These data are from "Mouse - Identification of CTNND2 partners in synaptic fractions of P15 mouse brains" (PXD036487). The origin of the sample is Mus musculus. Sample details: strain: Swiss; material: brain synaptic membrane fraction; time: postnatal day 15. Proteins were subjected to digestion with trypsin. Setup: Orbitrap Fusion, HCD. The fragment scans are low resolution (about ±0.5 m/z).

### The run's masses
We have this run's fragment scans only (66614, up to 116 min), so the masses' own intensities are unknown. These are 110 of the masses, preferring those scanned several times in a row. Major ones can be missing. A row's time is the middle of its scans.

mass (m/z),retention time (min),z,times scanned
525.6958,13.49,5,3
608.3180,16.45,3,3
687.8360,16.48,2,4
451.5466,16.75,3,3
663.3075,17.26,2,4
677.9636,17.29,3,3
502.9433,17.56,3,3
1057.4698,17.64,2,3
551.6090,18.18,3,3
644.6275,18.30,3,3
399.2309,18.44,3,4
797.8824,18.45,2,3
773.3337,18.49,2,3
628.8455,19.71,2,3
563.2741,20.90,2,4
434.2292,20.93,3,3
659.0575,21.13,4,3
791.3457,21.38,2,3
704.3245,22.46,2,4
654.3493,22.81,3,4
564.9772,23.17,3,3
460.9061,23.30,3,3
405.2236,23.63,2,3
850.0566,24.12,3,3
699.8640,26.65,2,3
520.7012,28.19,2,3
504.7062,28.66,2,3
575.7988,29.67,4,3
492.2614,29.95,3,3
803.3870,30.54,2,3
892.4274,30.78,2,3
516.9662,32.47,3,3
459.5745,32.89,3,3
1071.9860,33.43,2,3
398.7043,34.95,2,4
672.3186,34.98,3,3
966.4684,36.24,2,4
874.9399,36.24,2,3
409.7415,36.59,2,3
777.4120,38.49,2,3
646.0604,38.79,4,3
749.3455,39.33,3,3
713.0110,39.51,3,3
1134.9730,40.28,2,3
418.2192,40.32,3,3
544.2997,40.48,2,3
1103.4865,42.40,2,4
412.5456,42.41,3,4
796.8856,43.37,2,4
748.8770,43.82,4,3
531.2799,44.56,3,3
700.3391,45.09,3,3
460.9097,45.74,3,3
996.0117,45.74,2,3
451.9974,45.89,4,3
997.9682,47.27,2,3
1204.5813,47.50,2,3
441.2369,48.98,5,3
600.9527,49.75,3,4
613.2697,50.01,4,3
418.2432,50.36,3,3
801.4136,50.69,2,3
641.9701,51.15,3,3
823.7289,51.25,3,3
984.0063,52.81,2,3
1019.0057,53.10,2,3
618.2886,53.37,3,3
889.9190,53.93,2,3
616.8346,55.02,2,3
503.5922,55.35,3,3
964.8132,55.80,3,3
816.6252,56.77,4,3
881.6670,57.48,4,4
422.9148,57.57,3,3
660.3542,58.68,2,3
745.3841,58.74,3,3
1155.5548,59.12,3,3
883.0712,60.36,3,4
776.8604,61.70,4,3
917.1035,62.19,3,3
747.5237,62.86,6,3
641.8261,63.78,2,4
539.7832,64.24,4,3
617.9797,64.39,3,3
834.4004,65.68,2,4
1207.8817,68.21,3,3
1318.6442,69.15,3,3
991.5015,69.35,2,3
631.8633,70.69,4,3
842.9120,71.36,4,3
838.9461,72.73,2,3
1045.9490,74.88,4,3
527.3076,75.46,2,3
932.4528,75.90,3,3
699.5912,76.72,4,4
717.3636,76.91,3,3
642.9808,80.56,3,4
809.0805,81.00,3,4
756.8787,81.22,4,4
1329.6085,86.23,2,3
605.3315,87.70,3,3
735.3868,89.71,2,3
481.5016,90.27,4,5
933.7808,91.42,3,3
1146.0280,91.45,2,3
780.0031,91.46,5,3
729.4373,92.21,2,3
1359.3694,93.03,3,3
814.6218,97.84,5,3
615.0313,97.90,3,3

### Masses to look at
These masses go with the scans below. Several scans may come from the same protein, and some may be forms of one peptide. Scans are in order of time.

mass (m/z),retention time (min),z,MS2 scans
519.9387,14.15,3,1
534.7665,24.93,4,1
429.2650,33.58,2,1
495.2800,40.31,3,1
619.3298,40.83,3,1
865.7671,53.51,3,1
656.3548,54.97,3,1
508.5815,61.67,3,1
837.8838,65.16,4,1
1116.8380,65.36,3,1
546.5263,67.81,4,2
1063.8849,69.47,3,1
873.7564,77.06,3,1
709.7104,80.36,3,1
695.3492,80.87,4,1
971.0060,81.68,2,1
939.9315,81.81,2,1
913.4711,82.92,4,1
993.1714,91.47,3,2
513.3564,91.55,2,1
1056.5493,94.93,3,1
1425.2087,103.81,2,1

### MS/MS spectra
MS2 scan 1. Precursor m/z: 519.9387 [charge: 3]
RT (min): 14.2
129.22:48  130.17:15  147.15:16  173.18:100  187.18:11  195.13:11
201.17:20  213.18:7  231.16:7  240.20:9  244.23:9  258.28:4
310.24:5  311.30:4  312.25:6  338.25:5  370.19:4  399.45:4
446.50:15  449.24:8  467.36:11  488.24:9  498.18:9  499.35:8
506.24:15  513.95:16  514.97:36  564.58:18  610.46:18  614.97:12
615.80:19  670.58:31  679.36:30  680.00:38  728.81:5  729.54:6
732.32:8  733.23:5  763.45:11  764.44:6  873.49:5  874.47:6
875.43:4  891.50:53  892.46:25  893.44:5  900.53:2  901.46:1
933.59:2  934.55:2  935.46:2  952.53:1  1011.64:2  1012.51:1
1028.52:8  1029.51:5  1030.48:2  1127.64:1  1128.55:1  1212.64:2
Fragment matches: 129.22: y1-H2O, 147.15: y1, 173.18: a2, 201.17: b2, 310.24: y2, 312.25: b3-H2O, 446.50: y7(2+), 506.24: y8-NH3(2+) or y8-H2O(2+), 513.95: p-H2O(3+), 514.97: y8(2+), 564.58: y9(2+), 614.97: y10(2+), 615.80: b11-H2O(2+), 670.58: y11-H2O(2+), 679.36: y11(2+), 728.81: y12(2+), 873.49: y7-H2O, 874.47: y7-NH3, 875.43: y7-NH3+i, 891.50: y7, 892.46: y7+i, 1028.52: y8, 1029.51: y8+i, 1127.64: y9
ID: TVETVHPVRDNYK
Match probability: 99%
From: HECT domain E3 ubiquitin protein ligase 4 (Hectd4, E9Q2E4)

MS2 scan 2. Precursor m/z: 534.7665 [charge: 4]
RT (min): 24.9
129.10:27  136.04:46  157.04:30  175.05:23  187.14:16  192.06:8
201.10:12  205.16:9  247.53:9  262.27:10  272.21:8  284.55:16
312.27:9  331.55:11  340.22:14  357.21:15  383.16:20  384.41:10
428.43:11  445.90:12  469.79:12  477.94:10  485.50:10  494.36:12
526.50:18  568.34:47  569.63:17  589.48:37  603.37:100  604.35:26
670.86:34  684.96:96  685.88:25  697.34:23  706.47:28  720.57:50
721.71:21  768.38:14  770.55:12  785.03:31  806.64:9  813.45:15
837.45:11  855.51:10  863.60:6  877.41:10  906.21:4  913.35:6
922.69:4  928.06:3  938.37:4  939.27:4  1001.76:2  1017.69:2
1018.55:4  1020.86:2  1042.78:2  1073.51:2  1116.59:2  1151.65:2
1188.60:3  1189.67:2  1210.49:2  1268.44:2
Fragment matches: 136.04: imm(Y), 157.04: y1-H2O or y2(2+), 175.05: y1, 192.06: y3(2+), 312.27: y2, 383.16: y3, 445.90: b8(2+), 485.50: b9-H2O(2+), 494.36: b9(2+), 568.34: y5, 603.37: b11(2+) or y16(3+), 684.96: b12(2+), 697.34: y6, 720.57: b13(2+), 768.38: y7, 785.03: b14(2+), 813.45: b15(2+), 877.41: b16(2+), 1116.59: b10-H2O, 1188.60: b11-NH3, 1189.67: b11-NH3+i
ID: TRANFGSRPFAYAEGQAHR
Match probability: 99%
From: HECT domain E3 ubiquitin protein ligase 4 (Hectd4, E9Q2E4)

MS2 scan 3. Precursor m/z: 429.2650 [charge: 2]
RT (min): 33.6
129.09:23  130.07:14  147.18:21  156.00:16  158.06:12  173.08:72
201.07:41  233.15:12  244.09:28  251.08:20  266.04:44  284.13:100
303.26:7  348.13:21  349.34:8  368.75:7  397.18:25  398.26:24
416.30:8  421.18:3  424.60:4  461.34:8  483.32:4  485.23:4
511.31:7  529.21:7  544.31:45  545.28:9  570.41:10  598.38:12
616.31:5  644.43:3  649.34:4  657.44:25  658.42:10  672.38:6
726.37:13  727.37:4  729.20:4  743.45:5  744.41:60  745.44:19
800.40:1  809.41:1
Fragment matches: 129.09: y1-H2O, 147.18: y1, 173.08: a2, 201.07: b2, 266.04: y2-H2O, 284.13: y2, 397.18: y3, 461.34: b4, 544.31: y4, 545.28: y4+i, 657.44: y5, 658.42: y5+i, 726.37: y6-H2O, 744.41: y6, 745.44: y6+i
ID: LSIFIHK
Match probability: 99%
From: HECT domain E3 ubiquitin protein ligase 4 (Hectd4, E9Q2E4)

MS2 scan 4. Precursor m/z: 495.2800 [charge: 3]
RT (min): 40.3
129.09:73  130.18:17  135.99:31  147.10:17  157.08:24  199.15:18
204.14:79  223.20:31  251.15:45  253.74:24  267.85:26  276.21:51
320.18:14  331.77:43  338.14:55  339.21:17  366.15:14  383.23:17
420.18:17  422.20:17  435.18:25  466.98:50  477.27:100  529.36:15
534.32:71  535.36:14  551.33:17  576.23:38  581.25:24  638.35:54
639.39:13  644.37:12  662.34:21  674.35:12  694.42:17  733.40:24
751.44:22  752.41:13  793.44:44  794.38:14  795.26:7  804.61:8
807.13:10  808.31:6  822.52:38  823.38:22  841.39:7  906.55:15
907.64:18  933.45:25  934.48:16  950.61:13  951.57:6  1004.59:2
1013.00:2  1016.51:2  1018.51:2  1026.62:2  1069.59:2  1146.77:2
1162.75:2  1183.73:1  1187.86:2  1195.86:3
Fragment matches: 129.09: y1-H2O, 135.99: imm(Y), 147.10: y1, 251.15: y5(2+), 267.85: b4(2+), 331.77: b5(2+), 534.32: b4, 535.36: b4+i, 644.37: b5-H2O, 662.34: b5, 804.61: y8-H2O, 822.52: y8, 823.38: y8+i, 950.61: y9, 951.57: y9+i
ID: EQIYKPHSIGALK
Match probability: 35%
Not ruled out: KHISPVQALSEFK [5%]
From: E3 ISG15--protein ligase Herc6 (Herc6, F2Z461), if the peptide is right

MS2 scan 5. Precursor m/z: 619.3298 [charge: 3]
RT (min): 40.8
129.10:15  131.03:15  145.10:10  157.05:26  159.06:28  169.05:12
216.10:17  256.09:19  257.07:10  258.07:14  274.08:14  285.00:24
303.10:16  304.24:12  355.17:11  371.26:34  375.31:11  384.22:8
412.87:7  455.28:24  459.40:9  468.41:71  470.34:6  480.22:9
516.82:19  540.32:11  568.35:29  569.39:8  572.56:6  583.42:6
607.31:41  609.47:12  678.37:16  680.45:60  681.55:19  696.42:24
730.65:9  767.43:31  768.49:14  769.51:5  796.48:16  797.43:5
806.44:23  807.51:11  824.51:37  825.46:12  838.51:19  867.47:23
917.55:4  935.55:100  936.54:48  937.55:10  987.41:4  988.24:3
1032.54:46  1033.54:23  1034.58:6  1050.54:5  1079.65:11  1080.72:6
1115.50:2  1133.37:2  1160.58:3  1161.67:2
Fragment matches: 129.10: a1, 157.05: y1-H2O, 412.87: b7(2+), 455.28: b4, 459.40: y8-H2O(2+), 468.41: y8(2+), 516.82: y9(2+) or b9-H2O(2+), 540.32: a5, 568.35: b5, 569.39: b5+i, 607.31: y5, 678.37: y6, 696.42: b6, 796.48: a7, 806.44: y7, 807.51: y7+i, 824.51: b7, 825.46: b7+i, 917.55: y8-H2O, 935.55: y8, 936.54: y8+i, 1032.54: y9, 1033.54: y9+i, 1050.54: b9, 1160.58: y10
ID: RQGLLQQPEQAPFTSR
Match probability: 99%
From: HECT domain E3 ubiquitin protein ligase 4 (Hectd4, E9Q2E4)

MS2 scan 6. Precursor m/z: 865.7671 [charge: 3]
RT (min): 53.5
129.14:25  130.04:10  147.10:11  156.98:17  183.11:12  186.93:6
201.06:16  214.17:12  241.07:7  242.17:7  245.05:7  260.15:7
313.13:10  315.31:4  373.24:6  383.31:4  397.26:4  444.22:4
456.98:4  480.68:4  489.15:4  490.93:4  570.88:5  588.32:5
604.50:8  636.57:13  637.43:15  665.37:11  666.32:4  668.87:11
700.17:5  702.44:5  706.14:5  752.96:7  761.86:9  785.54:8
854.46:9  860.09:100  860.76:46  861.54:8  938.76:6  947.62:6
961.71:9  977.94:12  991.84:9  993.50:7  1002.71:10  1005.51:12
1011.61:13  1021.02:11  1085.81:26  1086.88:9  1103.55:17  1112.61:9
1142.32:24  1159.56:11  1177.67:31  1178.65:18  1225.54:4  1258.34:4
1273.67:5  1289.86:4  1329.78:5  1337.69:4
Fragment matches: 129.14: y1-H2O, 147.10: y1, 214.17: a2, 260.15: y2, 313.13: b3, 373.24: y3, 444.22: y4, 588.32: y11(2+), 761.86: y20(3+), 785.54: y21(3+), 860.09: p-H2O(3+), 947.62: y17-H2O(2+), 1021.02: y18(2+), 1085.81: y19(2+), 1142.32: y20(2+), 1159.56: b21-H2O(2+), 1177.67: y21(2+)
ID: QLALEEQHEREGSGDEETLALLK
Match probability: 90%
From: HECT domain E3 ubiquitin protein ligase 4 (Hectd4, E9Q2E4)

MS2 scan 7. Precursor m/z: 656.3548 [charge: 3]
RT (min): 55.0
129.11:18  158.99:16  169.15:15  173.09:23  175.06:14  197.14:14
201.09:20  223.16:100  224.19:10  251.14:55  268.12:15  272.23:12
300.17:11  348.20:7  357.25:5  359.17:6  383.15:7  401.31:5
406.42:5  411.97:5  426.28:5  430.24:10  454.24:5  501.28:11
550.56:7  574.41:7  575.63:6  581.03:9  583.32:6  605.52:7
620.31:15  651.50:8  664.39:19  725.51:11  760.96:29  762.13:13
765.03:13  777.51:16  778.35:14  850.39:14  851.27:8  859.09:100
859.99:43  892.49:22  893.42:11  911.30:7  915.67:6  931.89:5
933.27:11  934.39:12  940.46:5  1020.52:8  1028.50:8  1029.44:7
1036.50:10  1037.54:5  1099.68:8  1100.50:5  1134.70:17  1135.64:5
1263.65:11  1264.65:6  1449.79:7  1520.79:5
Fragment matches: 158.99: imm(W), 175.06: y1, 223.16: a2, 251.14: b2, 348.20: b3, 359.17: y3, 430.24: y4, 501.28: y5, 664.39: y6, 725.51: y12(2+), 777.51: y7, 859.09: y15(2+), 892.49: y8, 893.42: y8+i, 915.67: y16(2+), 1020.52: y9, 1134.70: y10, 1135.64: y10+i, 1263.65: y11, 1264.65: y11+i, 1449.79: y12, 1520.79: y13
ID: HIPVAWENKDIYAAAIR
Match probability: 99%
From: HECT domain E3 ubiquitin protein ligase 4 (Hectd4, E9Q2E4)

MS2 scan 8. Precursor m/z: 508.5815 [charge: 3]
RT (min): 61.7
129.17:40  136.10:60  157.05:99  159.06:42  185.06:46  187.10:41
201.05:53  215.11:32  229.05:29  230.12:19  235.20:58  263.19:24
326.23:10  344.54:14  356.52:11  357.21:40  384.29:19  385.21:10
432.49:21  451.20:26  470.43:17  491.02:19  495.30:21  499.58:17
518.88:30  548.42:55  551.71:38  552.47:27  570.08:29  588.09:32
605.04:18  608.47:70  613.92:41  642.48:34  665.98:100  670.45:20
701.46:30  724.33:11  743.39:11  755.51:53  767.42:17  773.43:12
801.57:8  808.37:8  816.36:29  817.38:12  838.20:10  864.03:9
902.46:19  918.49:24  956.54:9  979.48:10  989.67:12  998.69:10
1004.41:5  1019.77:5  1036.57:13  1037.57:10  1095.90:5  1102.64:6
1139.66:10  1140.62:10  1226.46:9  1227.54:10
Fragment matches: 136.10: imm(Y), 157.05: a2 or y1-H2O, 185.06: b2, 357.21: a4, 451.20: y3, 518.88: y8(2+), 570.08: y9(2+), 588.09: y4, 613.92: y10(2+), 670.45: y11(2+), 701.46: y5, 816.36: y6, 817.38: y6+i, 979.48: y7, 1036.57: y8, 1037.57: y8+i, 1226.46: y10
ID: AILSCGYDLHFER
Match probability: 99%
From: HECT domain E3 ubiquitin protein ligase 4 (Hectd4, E9Q2E4)

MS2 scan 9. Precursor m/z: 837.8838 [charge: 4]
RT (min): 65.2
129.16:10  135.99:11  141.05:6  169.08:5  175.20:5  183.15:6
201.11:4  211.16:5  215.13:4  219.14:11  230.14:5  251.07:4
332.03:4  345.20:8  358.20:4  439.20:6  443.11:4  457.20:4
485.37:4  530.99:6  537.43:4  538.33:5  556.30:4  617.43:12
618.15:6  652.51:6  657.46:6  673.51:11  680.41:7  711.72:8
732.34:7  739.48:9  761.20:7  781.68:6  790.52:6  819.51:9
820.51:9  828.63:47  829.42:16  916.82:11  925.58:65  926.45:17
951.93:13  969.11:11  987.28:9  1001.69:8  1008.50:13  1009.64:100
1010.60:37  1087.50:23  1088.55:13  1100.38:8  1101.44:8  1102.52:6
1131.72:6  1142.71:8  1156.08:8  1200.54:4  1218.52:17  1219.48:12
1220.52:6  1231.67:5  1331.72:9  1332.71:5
Fragment matches: 135.99: imm(Y), 175.20: y1, 215.13: y2-NH3, 219.14: b4(2+), 251.07: b2, 345.20: y3, 617.43: y18(3+), 673.51: y20(3+), 680.41: b6, 819.51: y16(2+), 925.58: y18(2+), 951.93: y19-H2O(2+), 1009.64: y20(2+), 1087.50: b9, 1088.55: b9+i, 1131.72: y22(2+), 1200.54: b10-H2O, 1218.52: b10, 1219.48: b10+i, 1331.72: b11, 1332.71: b11+i
ID: HIVSWGYEDMLPAPDSNTGSSSENKDADLGR
Match probability: 90%
From: HECT domain E3 ubiquitin protein ligase 4 (Hectd4, E9Q2E4)

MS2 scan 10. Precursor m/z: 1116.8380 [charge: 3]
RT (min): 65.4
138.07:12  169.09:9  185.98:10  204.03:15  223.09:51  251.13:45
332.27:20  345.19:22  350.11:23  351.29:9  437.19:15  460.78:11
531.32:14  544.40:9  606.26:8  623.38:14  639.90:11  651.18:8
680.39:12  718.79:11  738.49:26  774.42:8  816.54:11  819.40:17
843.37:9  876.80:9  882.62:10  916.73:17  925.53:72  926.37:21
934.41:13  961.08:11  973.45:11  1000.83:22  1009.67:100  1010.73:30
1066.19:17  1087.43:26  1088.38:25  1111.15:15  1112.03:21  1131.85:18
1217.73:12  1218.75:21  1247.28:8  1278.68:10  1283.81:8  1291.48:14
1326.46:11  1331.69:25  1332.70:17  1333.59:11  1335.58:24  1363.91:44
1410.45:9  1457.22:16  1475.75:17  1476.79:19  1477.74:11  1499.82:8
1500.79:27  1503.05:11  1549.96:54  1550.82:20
The same neutral mass as scan 9, at another charge and at about the same time. Recurring here: that scan's b6, b9, b11, y3, y16(2+), y18(2+), y20(2+) and y22(2+).
Fragment matches: 223.09: a2, 251.13: b2, 332.27: b3-H2O, 345.19: y3, 350.11: b3, 437.19: b4, 531.32: y5, 544.40: b9(2+), 623.38: b5, 639.90: y12(2+), 680.39: b6, 718.79: y14(2+), 774.42: y7, 819.40: y16(2+), 843.37: b7, 876.80: y17(2+), 925.53: y18(2+), 961.08: y19(2+), 1009.67: y20(2+), 1066.19: y21(2+), 1087.43: b9, 1111.15: p-H2O(3+), 1131.85: y22(2+), 1278.68: y12, 1331.69: b11, 1332.70: b11+i, 1335.58: y13, 1363.91: y26(2+), 1499.82: b13, 1503.05: b28(2+), 1549.96: y29(2+)
ID: HIVSWGYEDMLPAPDSNTGSSSENKDADLGR
Match probability: 99%
From: HECT domain E3 ubiquitin protein ligase 4 (Hectd4, E9Q2E4)

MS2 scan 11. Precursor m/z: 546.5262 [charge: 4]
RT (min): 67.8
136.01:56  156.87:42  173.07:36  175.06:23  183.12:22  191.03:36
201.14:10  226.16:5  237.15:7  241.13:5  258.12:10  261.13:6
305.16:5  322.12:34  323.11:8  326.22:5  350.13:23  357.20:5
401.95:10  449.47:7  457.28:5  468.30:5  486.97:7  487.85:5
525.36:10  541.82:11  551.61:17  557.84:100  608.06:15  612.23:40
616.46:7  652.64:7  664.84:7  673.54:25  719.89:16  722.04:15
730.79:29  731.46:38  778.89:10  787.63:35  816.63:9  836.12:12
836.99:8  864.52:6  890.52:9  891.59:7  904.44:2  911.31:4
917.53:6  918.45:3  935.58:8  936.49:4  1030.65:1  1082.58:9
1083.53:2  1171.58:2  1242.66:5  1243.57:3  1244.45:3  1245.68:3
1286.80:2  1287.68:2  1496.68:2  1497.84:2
Fragment matches: 136.01: imm(Y), 175.06: y1, 322.12: a2, 350.13: b2, 449.47: y11(3+), 486.97: y8(2+), 525.36: y13(3+), 541.82: b8(2+), 551.61: y9(2+) or y4, 557.84: y14(3+), 608.06: y10(2+), 612.23: y15(3+), 673.54: y11(2+), 722.04: y12-H2O(2+), 730.79: y12(2+), 778.89: y13-H2O(2+) or y13-NH3(2+), 787.63: y13(2+), 816.63: y7, 836.12: y14(2+), 917.53: y15(2+), 1082.58: b8, 1083.53: b8+i
ID: YWYPIDMLERPPAGYRR
Match probability: 99%
From: HECT domain E3 ubiquitin protein ligase 4 (Hectd4, E9Q2E4)

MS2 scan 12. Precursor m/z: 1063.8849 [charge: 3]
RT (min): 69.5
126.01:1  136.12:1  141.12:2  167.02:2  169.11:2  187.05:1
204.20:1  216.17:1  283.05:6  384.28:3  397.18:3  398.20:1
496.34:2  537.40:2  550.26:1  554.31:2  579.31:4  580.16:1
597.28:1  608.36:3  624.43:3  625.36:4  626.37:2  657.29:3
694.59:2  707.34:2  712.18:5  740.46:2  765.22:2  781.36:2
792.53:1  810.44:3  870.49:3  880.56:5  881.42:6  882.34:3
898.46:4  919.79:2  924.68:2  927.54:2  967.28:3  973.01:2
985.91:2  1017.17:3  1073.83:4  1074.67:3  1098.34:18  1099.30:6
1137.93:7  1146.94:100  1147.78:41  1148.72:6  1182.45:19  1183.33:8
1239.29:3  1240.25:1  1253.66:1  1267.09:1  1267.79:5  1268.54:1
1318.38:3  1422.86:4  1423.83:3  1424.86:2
Fragment matches: 169.11: b2-H2O, 397.18: y3, 398.20: y3+i, 624.43: y5, 657.29: b7, 712.18: y13(2+), 810.44: b9-NH3, 870.49: a10, 880.56: b10-H2O, 881.42: b10-NH3, 882.34: b10-NH3+i, 898.46: b10, 1017.17: b21-H2O(2+), 1098.34: y20(2+), 1146.94: y21(2+), 1182.45: y22(2+), 1422.86: y13, 1423.83: y13+i
ID: DASPANTGLAPPPTADQYPSVVLSTDKVHIK
Match probability: 90%
From: HECT domain E3 ubiquitin protein ligase 4 (Hectd4, E9Q2E4)

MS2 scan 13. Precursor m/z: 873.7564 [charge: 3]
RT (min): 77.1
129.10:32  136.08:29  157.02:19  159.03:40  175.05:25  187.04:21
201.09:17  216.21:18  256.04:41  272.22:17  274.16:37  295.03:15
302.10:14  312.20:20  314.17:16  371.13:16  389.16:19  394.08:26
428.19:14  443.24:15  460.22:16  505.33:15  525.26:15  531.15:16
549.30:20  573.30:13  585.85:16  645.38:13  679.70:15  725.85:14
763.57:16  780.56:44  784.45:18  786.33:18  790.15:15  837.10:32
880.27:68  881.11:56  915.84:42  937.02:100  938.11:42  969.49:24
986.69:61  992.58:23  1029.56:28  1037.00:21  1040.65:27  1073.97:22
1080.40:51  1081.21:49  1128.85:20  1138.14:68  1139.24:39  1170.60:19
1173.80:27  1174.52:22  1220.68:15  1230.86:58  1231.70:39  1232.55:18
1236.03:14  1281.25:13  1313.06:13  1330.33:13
Fragment matches: 157.02: y1-H2O or y2(2+), 175.05: y1, 256.04: b3-H2O, 274.16: b3, 312.20: y2, 460.22: b5, 645.38: y4, 780.56: y13(2+), 837.10: y14(2+), 880.27: y15(2+), 937.02: y16(2+), 986.69: y17(2+), 1037.00: y18(2+), 1080.40: y19(2+), 1138.14: y20(2+), 1173.80: y21(2+), 1174.52: b13, 1230.86: y22(2+) or y9
ID: ASDADSTVLSIGGSKPEDMLWFHR
Match probability: 99%
From: HECT domain E3 ubiquitin protein ligase 4 (Hectd4, E9Q2E4)

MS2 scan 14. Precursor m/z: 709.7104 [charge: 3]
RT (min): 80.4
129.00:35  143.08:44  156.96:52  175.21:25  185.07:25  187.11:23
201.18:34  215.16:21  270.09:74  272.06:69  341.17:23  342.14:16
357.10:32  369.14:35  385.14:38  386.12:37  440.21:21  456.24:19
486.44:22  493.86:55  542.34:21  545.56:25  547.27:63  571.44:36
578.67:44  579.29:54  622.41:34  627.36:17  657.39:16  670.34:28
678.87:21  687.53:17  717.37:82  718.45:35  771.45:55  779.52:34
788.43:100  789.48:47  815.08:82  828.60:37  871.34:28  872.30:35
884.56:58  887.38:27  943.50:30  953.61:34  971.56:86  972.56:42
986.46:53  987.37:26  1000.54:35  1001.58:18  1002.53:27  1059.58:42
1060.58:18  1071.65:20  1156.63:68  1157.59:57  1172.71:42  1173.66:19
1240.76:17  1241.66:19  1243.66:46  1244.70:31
Fragment matches: 175.21: y1, 187.11: b2, 456.24: b4, 486.44: b9(2+), 547.27: y4, 571.44: b5, 578.67: y11(2+), 622.41: y12(2+), 670.34: b6 or b13(2+), 678.87: y13(2+), 717.37: y6, 718.45: y6+i, 771.45: b7, 788.43: y7, 789.48: y7+i, 884.56: b8, 887.38: y8, 943.50: a9, 953.61: b9-H2O, 971.56: b9, 972.56: b9+i, 1002.53: y9, 1059.58: y10, 1060.58: y10+i, 1156.63: y11, 1157.59: y11+i, 1240.76: b12, 1243.66: y12, 1244.70: y12+i
ID: SVRLDVTLSPGDVAGIGWER
Match probability: 99%
From: HECT domain E3 ubiquitin protein ligase 4 (Hectd4, E9Q2E4)

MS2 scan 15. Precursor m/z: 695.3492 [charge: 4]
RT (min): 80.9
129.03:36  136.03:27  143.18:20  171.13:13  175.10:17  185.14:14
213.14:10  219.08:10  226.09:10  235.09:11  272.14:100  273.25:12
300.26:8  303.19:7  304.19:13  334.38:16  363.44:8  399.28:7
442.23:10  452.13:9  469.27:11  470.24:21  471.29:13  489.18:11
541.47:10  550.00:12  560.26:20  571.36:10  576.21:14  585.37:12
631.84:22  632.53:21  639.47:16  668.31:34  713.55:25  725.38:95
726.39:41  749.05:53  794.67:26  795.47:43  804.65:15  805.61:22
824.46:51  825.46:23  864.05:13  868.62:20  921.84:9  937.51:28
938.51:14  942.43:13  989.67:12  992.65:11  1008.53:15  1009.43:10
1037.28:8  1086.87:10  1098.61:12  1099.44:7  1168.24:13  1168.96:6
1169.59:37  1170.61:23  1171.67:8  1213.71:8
Fragment matches: 171.13: b3(2+), 175.10: y1, 226.09: b2-H2O, 235.09: b4(2+), 363.44: y7(2+), 399.28: y3, 469.27: b4, 470.24: y4, 550.00: b11(2+), 571.36: y5, 585.37: b12(2+), 639.47: b6, 668.31: y6, 713.55: y14(2+), 725.38: y7, 726.39: y7+i, 749.05: y15(2+), 795.47: b8, 805.61: y16(2+), 824.46: y8, 825.46: y8+i, 937.51: y9, 938.51: y9+i, 942.43: y19(2+), 992.65: y20(2+), 1008.53: y10, 1009.43: y10+i, 1098.61: b11, 1099.44: b11+i, 1169.59: b12, 1170.61: b12+i
ID: KDPQGLGVTSDAIADACQALVGPTAHSR
Match probability: 99%
From: HECT domain E3 ubiquitin protein ligase 4 (Hectd4, E9Q2E4)

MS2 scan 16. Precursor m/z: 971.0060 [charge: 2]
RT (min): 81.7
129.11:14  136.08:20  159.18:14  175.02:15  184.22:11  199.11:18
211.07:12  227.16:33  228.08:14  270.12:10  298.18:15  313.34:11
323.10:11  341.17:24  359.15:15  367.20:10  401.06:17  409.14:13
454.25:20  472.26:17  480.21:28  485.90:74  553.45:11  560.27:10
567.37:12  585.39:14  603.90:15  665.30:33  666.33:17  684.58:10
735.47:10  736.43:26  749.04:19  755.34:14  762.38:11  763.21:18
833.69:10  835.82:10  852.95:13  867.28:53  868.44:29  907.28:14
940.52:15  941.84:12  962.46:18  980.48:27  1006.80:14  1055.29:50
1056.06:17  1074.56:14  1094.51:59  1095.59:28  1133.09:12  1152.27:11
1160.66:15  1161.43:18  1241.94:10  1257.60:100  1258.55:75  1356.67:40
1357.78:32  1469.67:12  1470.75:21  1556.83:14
Fragment matches: 136.08: imm(Y), 175.02: y1, 199.11: a2, 227.16: b2, 270.12: a3, 298.18: b3, 367.20: b4-H2O, 454.25: b5-H2O, 472.26: b5, 480.21: y4, 567.37: b6-H2O, 585.39: b6, 665.30: y6, 735.47: y13(2+), 762.38: y7-H2O, 867.28: y8, 868.44: y8+i, 980.48: y9, 1074.56: b10, 1094.51: y10, 1095.59: y10+i, 1257.60: y11, 1258.55: y11+i, 1356.67: y12, 1357.78: y12+i, 1469.67: y13, 1556.83: y14
ID: ILASSLVYNISDGQFASR
Match probability: 99%
From: HECT domain E3 ubiquitin protein ligase 4 (Hectd4, E9Q2E4)

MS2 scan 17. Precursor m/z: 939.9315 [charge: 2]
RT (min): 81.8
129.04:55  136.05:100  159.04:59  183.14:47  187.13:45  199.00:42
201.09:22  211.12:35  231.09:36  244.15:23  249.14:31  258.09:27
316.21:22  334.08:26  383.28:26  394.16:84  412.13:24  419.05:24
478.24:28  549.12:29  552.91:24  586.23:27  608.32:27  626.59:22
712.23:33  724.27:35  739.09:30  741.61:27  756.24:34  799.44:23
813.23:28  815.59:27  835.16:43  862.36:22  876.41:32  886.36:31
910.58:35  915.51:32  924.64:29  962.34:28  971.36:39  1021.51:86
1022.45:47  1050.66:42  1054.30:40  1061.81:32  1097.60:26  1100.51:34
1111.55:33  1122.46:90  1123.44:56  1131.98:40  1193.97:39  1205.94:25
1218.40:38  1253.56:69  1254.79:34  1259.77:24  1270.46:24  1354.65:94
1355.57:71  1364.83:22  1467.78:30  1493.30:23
Fragment matches: 136.05: imm(Y), 231.09: b2-H2O, 244.15: y2-H2O, 249.14: b2, 394.16: b3-H2O, 412.13: b3, 478.24: y4, 552.91: y10-H2O(2+), 608.32: b5-H2O, 915.51: b8, 1021.51: y9, 1022.45: y9+i, 1122.46: y10, 1123.44: y10+i, 1253.56: y11, 1354.65: y12, 1355.57: y12+i, 1467.78: y13
ID: FTYLTMTGEEVELCSR
Match probability: 99%
From: HECT domain E3 ubiquitin protein ligase 4 (Hectd4, E9Q2E4)

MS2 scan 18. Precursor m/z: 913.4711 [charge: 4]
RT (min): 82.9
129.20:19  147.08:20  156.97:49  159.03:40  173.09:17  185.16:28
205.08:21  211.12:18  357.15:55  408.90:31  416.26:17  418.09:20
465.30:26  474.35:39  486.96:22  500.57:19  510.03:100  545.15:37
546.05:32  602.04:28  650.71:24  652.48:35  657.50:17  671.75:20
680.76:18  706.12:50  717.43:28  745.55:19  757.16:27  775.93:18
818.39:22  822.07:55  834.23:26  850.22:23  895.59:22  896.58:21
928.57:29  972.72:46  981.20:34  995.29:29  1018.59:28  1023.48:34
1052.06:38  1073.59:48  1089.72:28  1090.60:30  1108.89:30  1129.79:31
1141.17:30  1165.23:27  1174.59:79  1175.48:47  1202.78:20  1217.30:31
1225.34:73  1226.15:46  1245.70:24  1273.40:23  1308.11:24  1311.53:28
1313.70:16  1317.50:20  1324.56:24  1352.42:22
Fragment matches: 129.20: y1-H2O, 147.08: y1, 357.15: y3, 418.09: b8(2+), 474.35: b9(2+), 510.03: b10(2+), 545.15: b11(2+), 602.04: b12(2+) or y12(2+), 652.48: b13(2+), 680.76: b14(2+), 717.43: y7, 818.39: y8, 834.23: b8, 1018.59: b10, 1052.06: y20(2+), 1089.72: b11, 1174.59: y23(2+), 1202.78: b12 or y12, 1225.34: y24(2+) or b24(2+), 1317.50: y13 or y26(2+), 1324.56: b26(2+)
ID: YRASPSATLAALTGSTISNTLKEDQAANTSCGLPLK
Match probability: 90%
From: HECT domain E3 ubiquitin protein ligase 4 (Hectd4, E9Q2E4)

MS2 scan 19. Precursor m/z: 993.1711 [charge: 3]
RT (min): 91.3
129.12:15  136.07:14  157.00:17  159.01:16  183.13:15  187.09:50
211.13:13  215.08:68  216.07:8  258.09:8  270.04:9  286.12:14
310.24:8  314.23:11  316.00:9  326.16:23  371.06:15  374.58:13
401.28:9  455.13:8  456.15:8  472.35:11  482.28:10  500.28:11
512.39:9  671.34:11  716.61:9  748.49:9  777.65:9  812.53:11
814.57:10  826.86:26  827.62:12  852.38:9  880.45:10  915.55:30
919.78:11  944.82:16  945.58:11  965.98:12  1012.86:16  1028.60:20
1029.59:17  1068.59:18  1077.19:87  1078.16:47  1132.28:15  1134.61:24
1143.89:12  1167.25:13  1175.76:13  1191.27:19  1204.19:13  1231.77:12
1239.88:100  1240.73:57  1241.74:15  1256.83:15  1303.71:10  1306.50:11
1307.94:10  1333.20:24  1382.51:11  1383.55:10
Fragment matches: 129.12: y1-H2O, 136.07: imm(Y), 187.09: a2, 215.08: b2, 286.12: a3, 314.23: b3, 371.06: b4, 482.28: b5-H2O, 500.28: b5, 814.57: y6, 852.38: b16-H2O(2+), 915.55: y7, 1028.60: y8 or y17(2+), 1077.19: y18(2+), 1134.61: y19(2+), 1191.27: y20(2+), 1239.88: y21(2+), 1256.83: y10, 1382.51: y24(2+)
ID: TLVGEPLDPDQDLQEADILTYNYVKK
Match probability: 99%
From: HECT domain E3 ubiquitin protein ligase 4 (Hectd4, E9Q2E4)

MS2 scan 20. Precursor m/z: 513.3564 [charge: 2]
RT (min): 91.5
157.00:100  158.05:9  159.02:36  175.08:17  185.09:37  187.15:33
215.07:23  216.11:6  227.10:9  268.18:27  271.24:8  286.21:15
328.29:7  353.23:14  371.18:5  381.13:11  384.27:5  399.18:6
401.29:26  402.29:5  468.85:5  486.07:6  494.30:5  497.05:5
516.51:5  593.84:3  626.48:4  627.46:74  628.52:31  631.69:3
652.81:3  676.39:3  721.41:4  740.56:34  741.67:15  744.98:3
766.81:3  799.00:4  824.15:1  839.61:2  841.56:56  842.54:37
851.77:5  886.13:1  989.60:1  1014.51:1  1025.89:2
Fragment matches: 157.00: a2 or y1-H2O, 175.08: y1, 185.09: b2, 268.18: b3-H2O, 271.24: y2-NH3, 286.21: b3, 381.13: b4-H2O, 384.27: y3-NH3, 399.18: b4, 401.29: y3, 402.29: y3+i, 468.85: y8-H2O(2+), 494.30: b5-H2O, 627.46: y5, 628.52: y5+i, 740.56: y6, 741.67: y6+i, 841.56: y7, 842.54: y7+i, 851.77: b8
ID: ALTLLIILR
Match probability: 99%
From: HECT domain E3 ubiquitin protein ligase 4 (Hectd4, E9Q2E4)

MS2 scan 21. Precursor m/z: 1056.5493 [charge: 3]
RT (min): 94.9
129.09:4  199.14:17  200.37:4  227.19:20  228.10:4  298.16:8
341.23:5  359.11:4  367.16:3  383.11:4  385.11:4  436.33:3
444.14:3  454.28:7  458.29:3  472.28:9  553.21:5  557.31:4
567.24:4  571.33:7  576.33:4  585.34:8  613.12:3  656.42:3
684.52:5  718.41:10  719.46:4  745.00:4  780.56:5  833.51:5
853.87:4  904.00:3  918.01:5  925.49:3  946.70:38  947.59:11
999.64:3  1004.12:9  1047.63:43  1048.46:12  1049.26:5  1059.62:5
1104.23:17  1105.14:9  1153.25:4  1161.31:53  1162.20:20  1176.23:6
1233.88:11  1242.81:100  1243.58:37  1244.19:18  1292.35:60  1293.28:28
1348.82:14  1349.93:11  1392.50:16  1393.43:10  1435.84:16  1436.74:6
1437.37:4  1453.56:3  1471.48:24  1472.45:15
Relative to scan 16, this peptide measures about 1226.63 Da heavier. Shared peaks include that scan's b2, b3, b5 and b6. Shifted by that mass, divided by the ion's charge: scan 16's y13(2+) to 1348.82 (y26(2+) here).
Fragment matches: 199.14: a2, 227.19: b2, 298.16: b3, 367.16: b4-H2O, 385.11: b4, 454.28: b5-H2O, 472.28: b5, 576.33: y6, 585.34: b6, 656.42: a7, 684.52: b7, 718.41: y8, 719.46: y8+i, 745.00: y15(2+), 780.56: y16(2+), 833.51: y9, 853.87: y17(2+), 918.01: y18(2+), 946.70: y19(2+), 1004.12: y20(2+), 1047.63: y21(2+), 1059.62: y11, 1104.23: y22(2+), 1161.31: y23(2+), 1233.88: y24-H2O(2+), 1242.81: y24(2+), 1292.35: y25(2+), 1348.82: y26(2+), 1392.50: y27(2+), 1435.84: y28(2+), 1471.48: y29(2+)
ID: ILASSLVYNISDGQFASRADLIDAAGSSLGR
Match probability: 99%
From: HECT domain E3 ubiquitin protein ligase 4 (Hectd4, E9Q2E4)

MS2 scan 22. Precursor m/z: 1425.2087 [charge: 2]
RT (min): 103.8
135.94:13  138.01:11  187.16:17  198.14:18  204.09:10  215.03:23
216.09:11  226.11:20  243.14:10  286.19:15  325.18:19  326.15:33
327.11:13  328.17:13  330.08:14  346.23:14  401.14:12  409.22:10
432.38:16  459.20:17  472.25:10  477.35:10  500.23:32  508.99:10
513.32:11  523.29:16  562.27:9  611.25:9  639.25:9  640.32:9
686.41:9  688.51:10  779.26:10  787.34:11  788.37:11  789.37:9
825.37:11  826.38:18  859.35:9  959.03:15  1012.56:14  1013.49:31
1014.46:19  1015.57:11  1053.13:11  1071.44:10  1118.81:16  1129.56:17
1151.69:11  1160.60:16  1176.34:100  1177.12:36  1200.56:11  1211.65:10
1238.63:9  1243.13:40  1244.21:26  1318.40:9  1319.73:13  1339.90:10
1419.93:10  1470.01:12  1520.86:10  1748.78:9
Against scan 19, this peptide measures about 128.09 Da lighter. Shared peaks include scan 19's b2 and b5. Moved by the same mass, divided by the ion's charge: that scan's y6 to 686.41 (y5 here), y7 to 787.34 (y6 here), y24(2+) to 1318.40 (y23(2+) here).
Fragment matches: 135.94: imm(Y), 187.16: a2, 215.03: b2, 286.19: a3, 409.22: y3, 472.25: a5, 500.23: b5, 523.29: y4, 686.41: y5, 787.34: y6, 825.37: b8, 1013.49: y8, 1014.46: y8+i, 1318.40: y23(2+)
ID: TLVGEPLDPDQDLQEADILTYNYVK
Match probability: 90%
From: HECT domain E3 ubiquitin protein ligase 4 (Hectd4, E9Q2E4)

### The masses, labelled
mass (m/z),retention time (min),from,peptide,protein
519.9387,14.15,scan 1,TVETVHPVRDNYK,Hectd4
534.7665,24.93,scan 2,TRANFGSRPFAYAEGQAHR,Hectd4
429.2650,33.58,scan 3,LSIFIHK,Hectd4
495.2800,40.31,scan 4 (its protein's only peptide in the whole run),EQIYKPHSIGALK (only a guess),"Herc6, if the peptide is right (rests on one peptide)"
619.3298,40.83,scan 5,RQGLLQQPEQAPFTSR,Hectd4
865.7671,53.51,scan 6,QLALEEQHEREGSGDEETLALLK,Hectd4
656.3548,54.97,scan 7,HIPVAWENKDIYAAAIR,Hectd4
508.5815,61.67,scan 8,AILSCGYDLHFER,Hectd4
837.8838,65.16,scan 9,HIVSWGYEDMLPAPDSNTGSSSENKDADLGR,Hectd4
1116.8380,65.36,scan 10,HIVSWGYEDMLPAPDSNTGSSSENKDADLGR,Hectd4
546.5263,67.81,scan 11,YWYPIDMLERPPAGYRR,Hectd4
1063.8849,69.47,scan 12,DASPANTGLAPPPTADQYPSVVLSTDKVHIK,Hectd4
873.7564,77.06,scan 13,ASDADSTVLSIGGSKPEDMLWFHR,Hectd4
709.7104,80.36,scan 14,SVRLDVTLSPGDVAGIGWER,Hectd4
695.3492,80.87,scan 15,KDPQGLGVTSDAIADACQALVGPTAHSR,Hectd4
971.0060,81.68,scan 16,ILASSLVYNISDGQFASR,Hectd4
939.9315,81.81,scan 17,FTYLTMTGEEVELCSR,Hectd4
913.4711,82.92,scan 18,YRASPSATLAALTGSTISNTLKEDQAANTSCGLPLK,Hectd4
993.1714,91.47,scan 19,TLVGEPLDPDQDLQEADILTYNYVKK,Hectd4
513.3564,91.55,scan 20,ALTLLIILR,Hectd4
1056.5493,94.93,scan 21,ILASSLVYNISDGQFASRADLIDAAGSSLGR,Hectd4
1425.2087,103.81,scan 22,TLVGEPLDPDQDLQEADILTYNYVK,Hectd4

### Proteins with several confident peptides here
- Scans 1, 2, 3, 5, 6, 7, 8, 9, 10, 11, 12, 13, 14, 15, 16, 17, 18, 19, 20, 21 and 22: 20 peptides of HECT domain E3 ubiquitin protein ligase 4 (Hectd4, E9Q2E4). These scans cover residues 109-147, 284-314, 487-522, 566-596, 1069-1081, 1952-1958, 2480-2499, 2548-2566, 2823-2839, 3067-3097, 3334-3366, 3371-3398, 3854-3866, 4151-4176, 4212-4227 and 4230-4246 of its 4418 residues.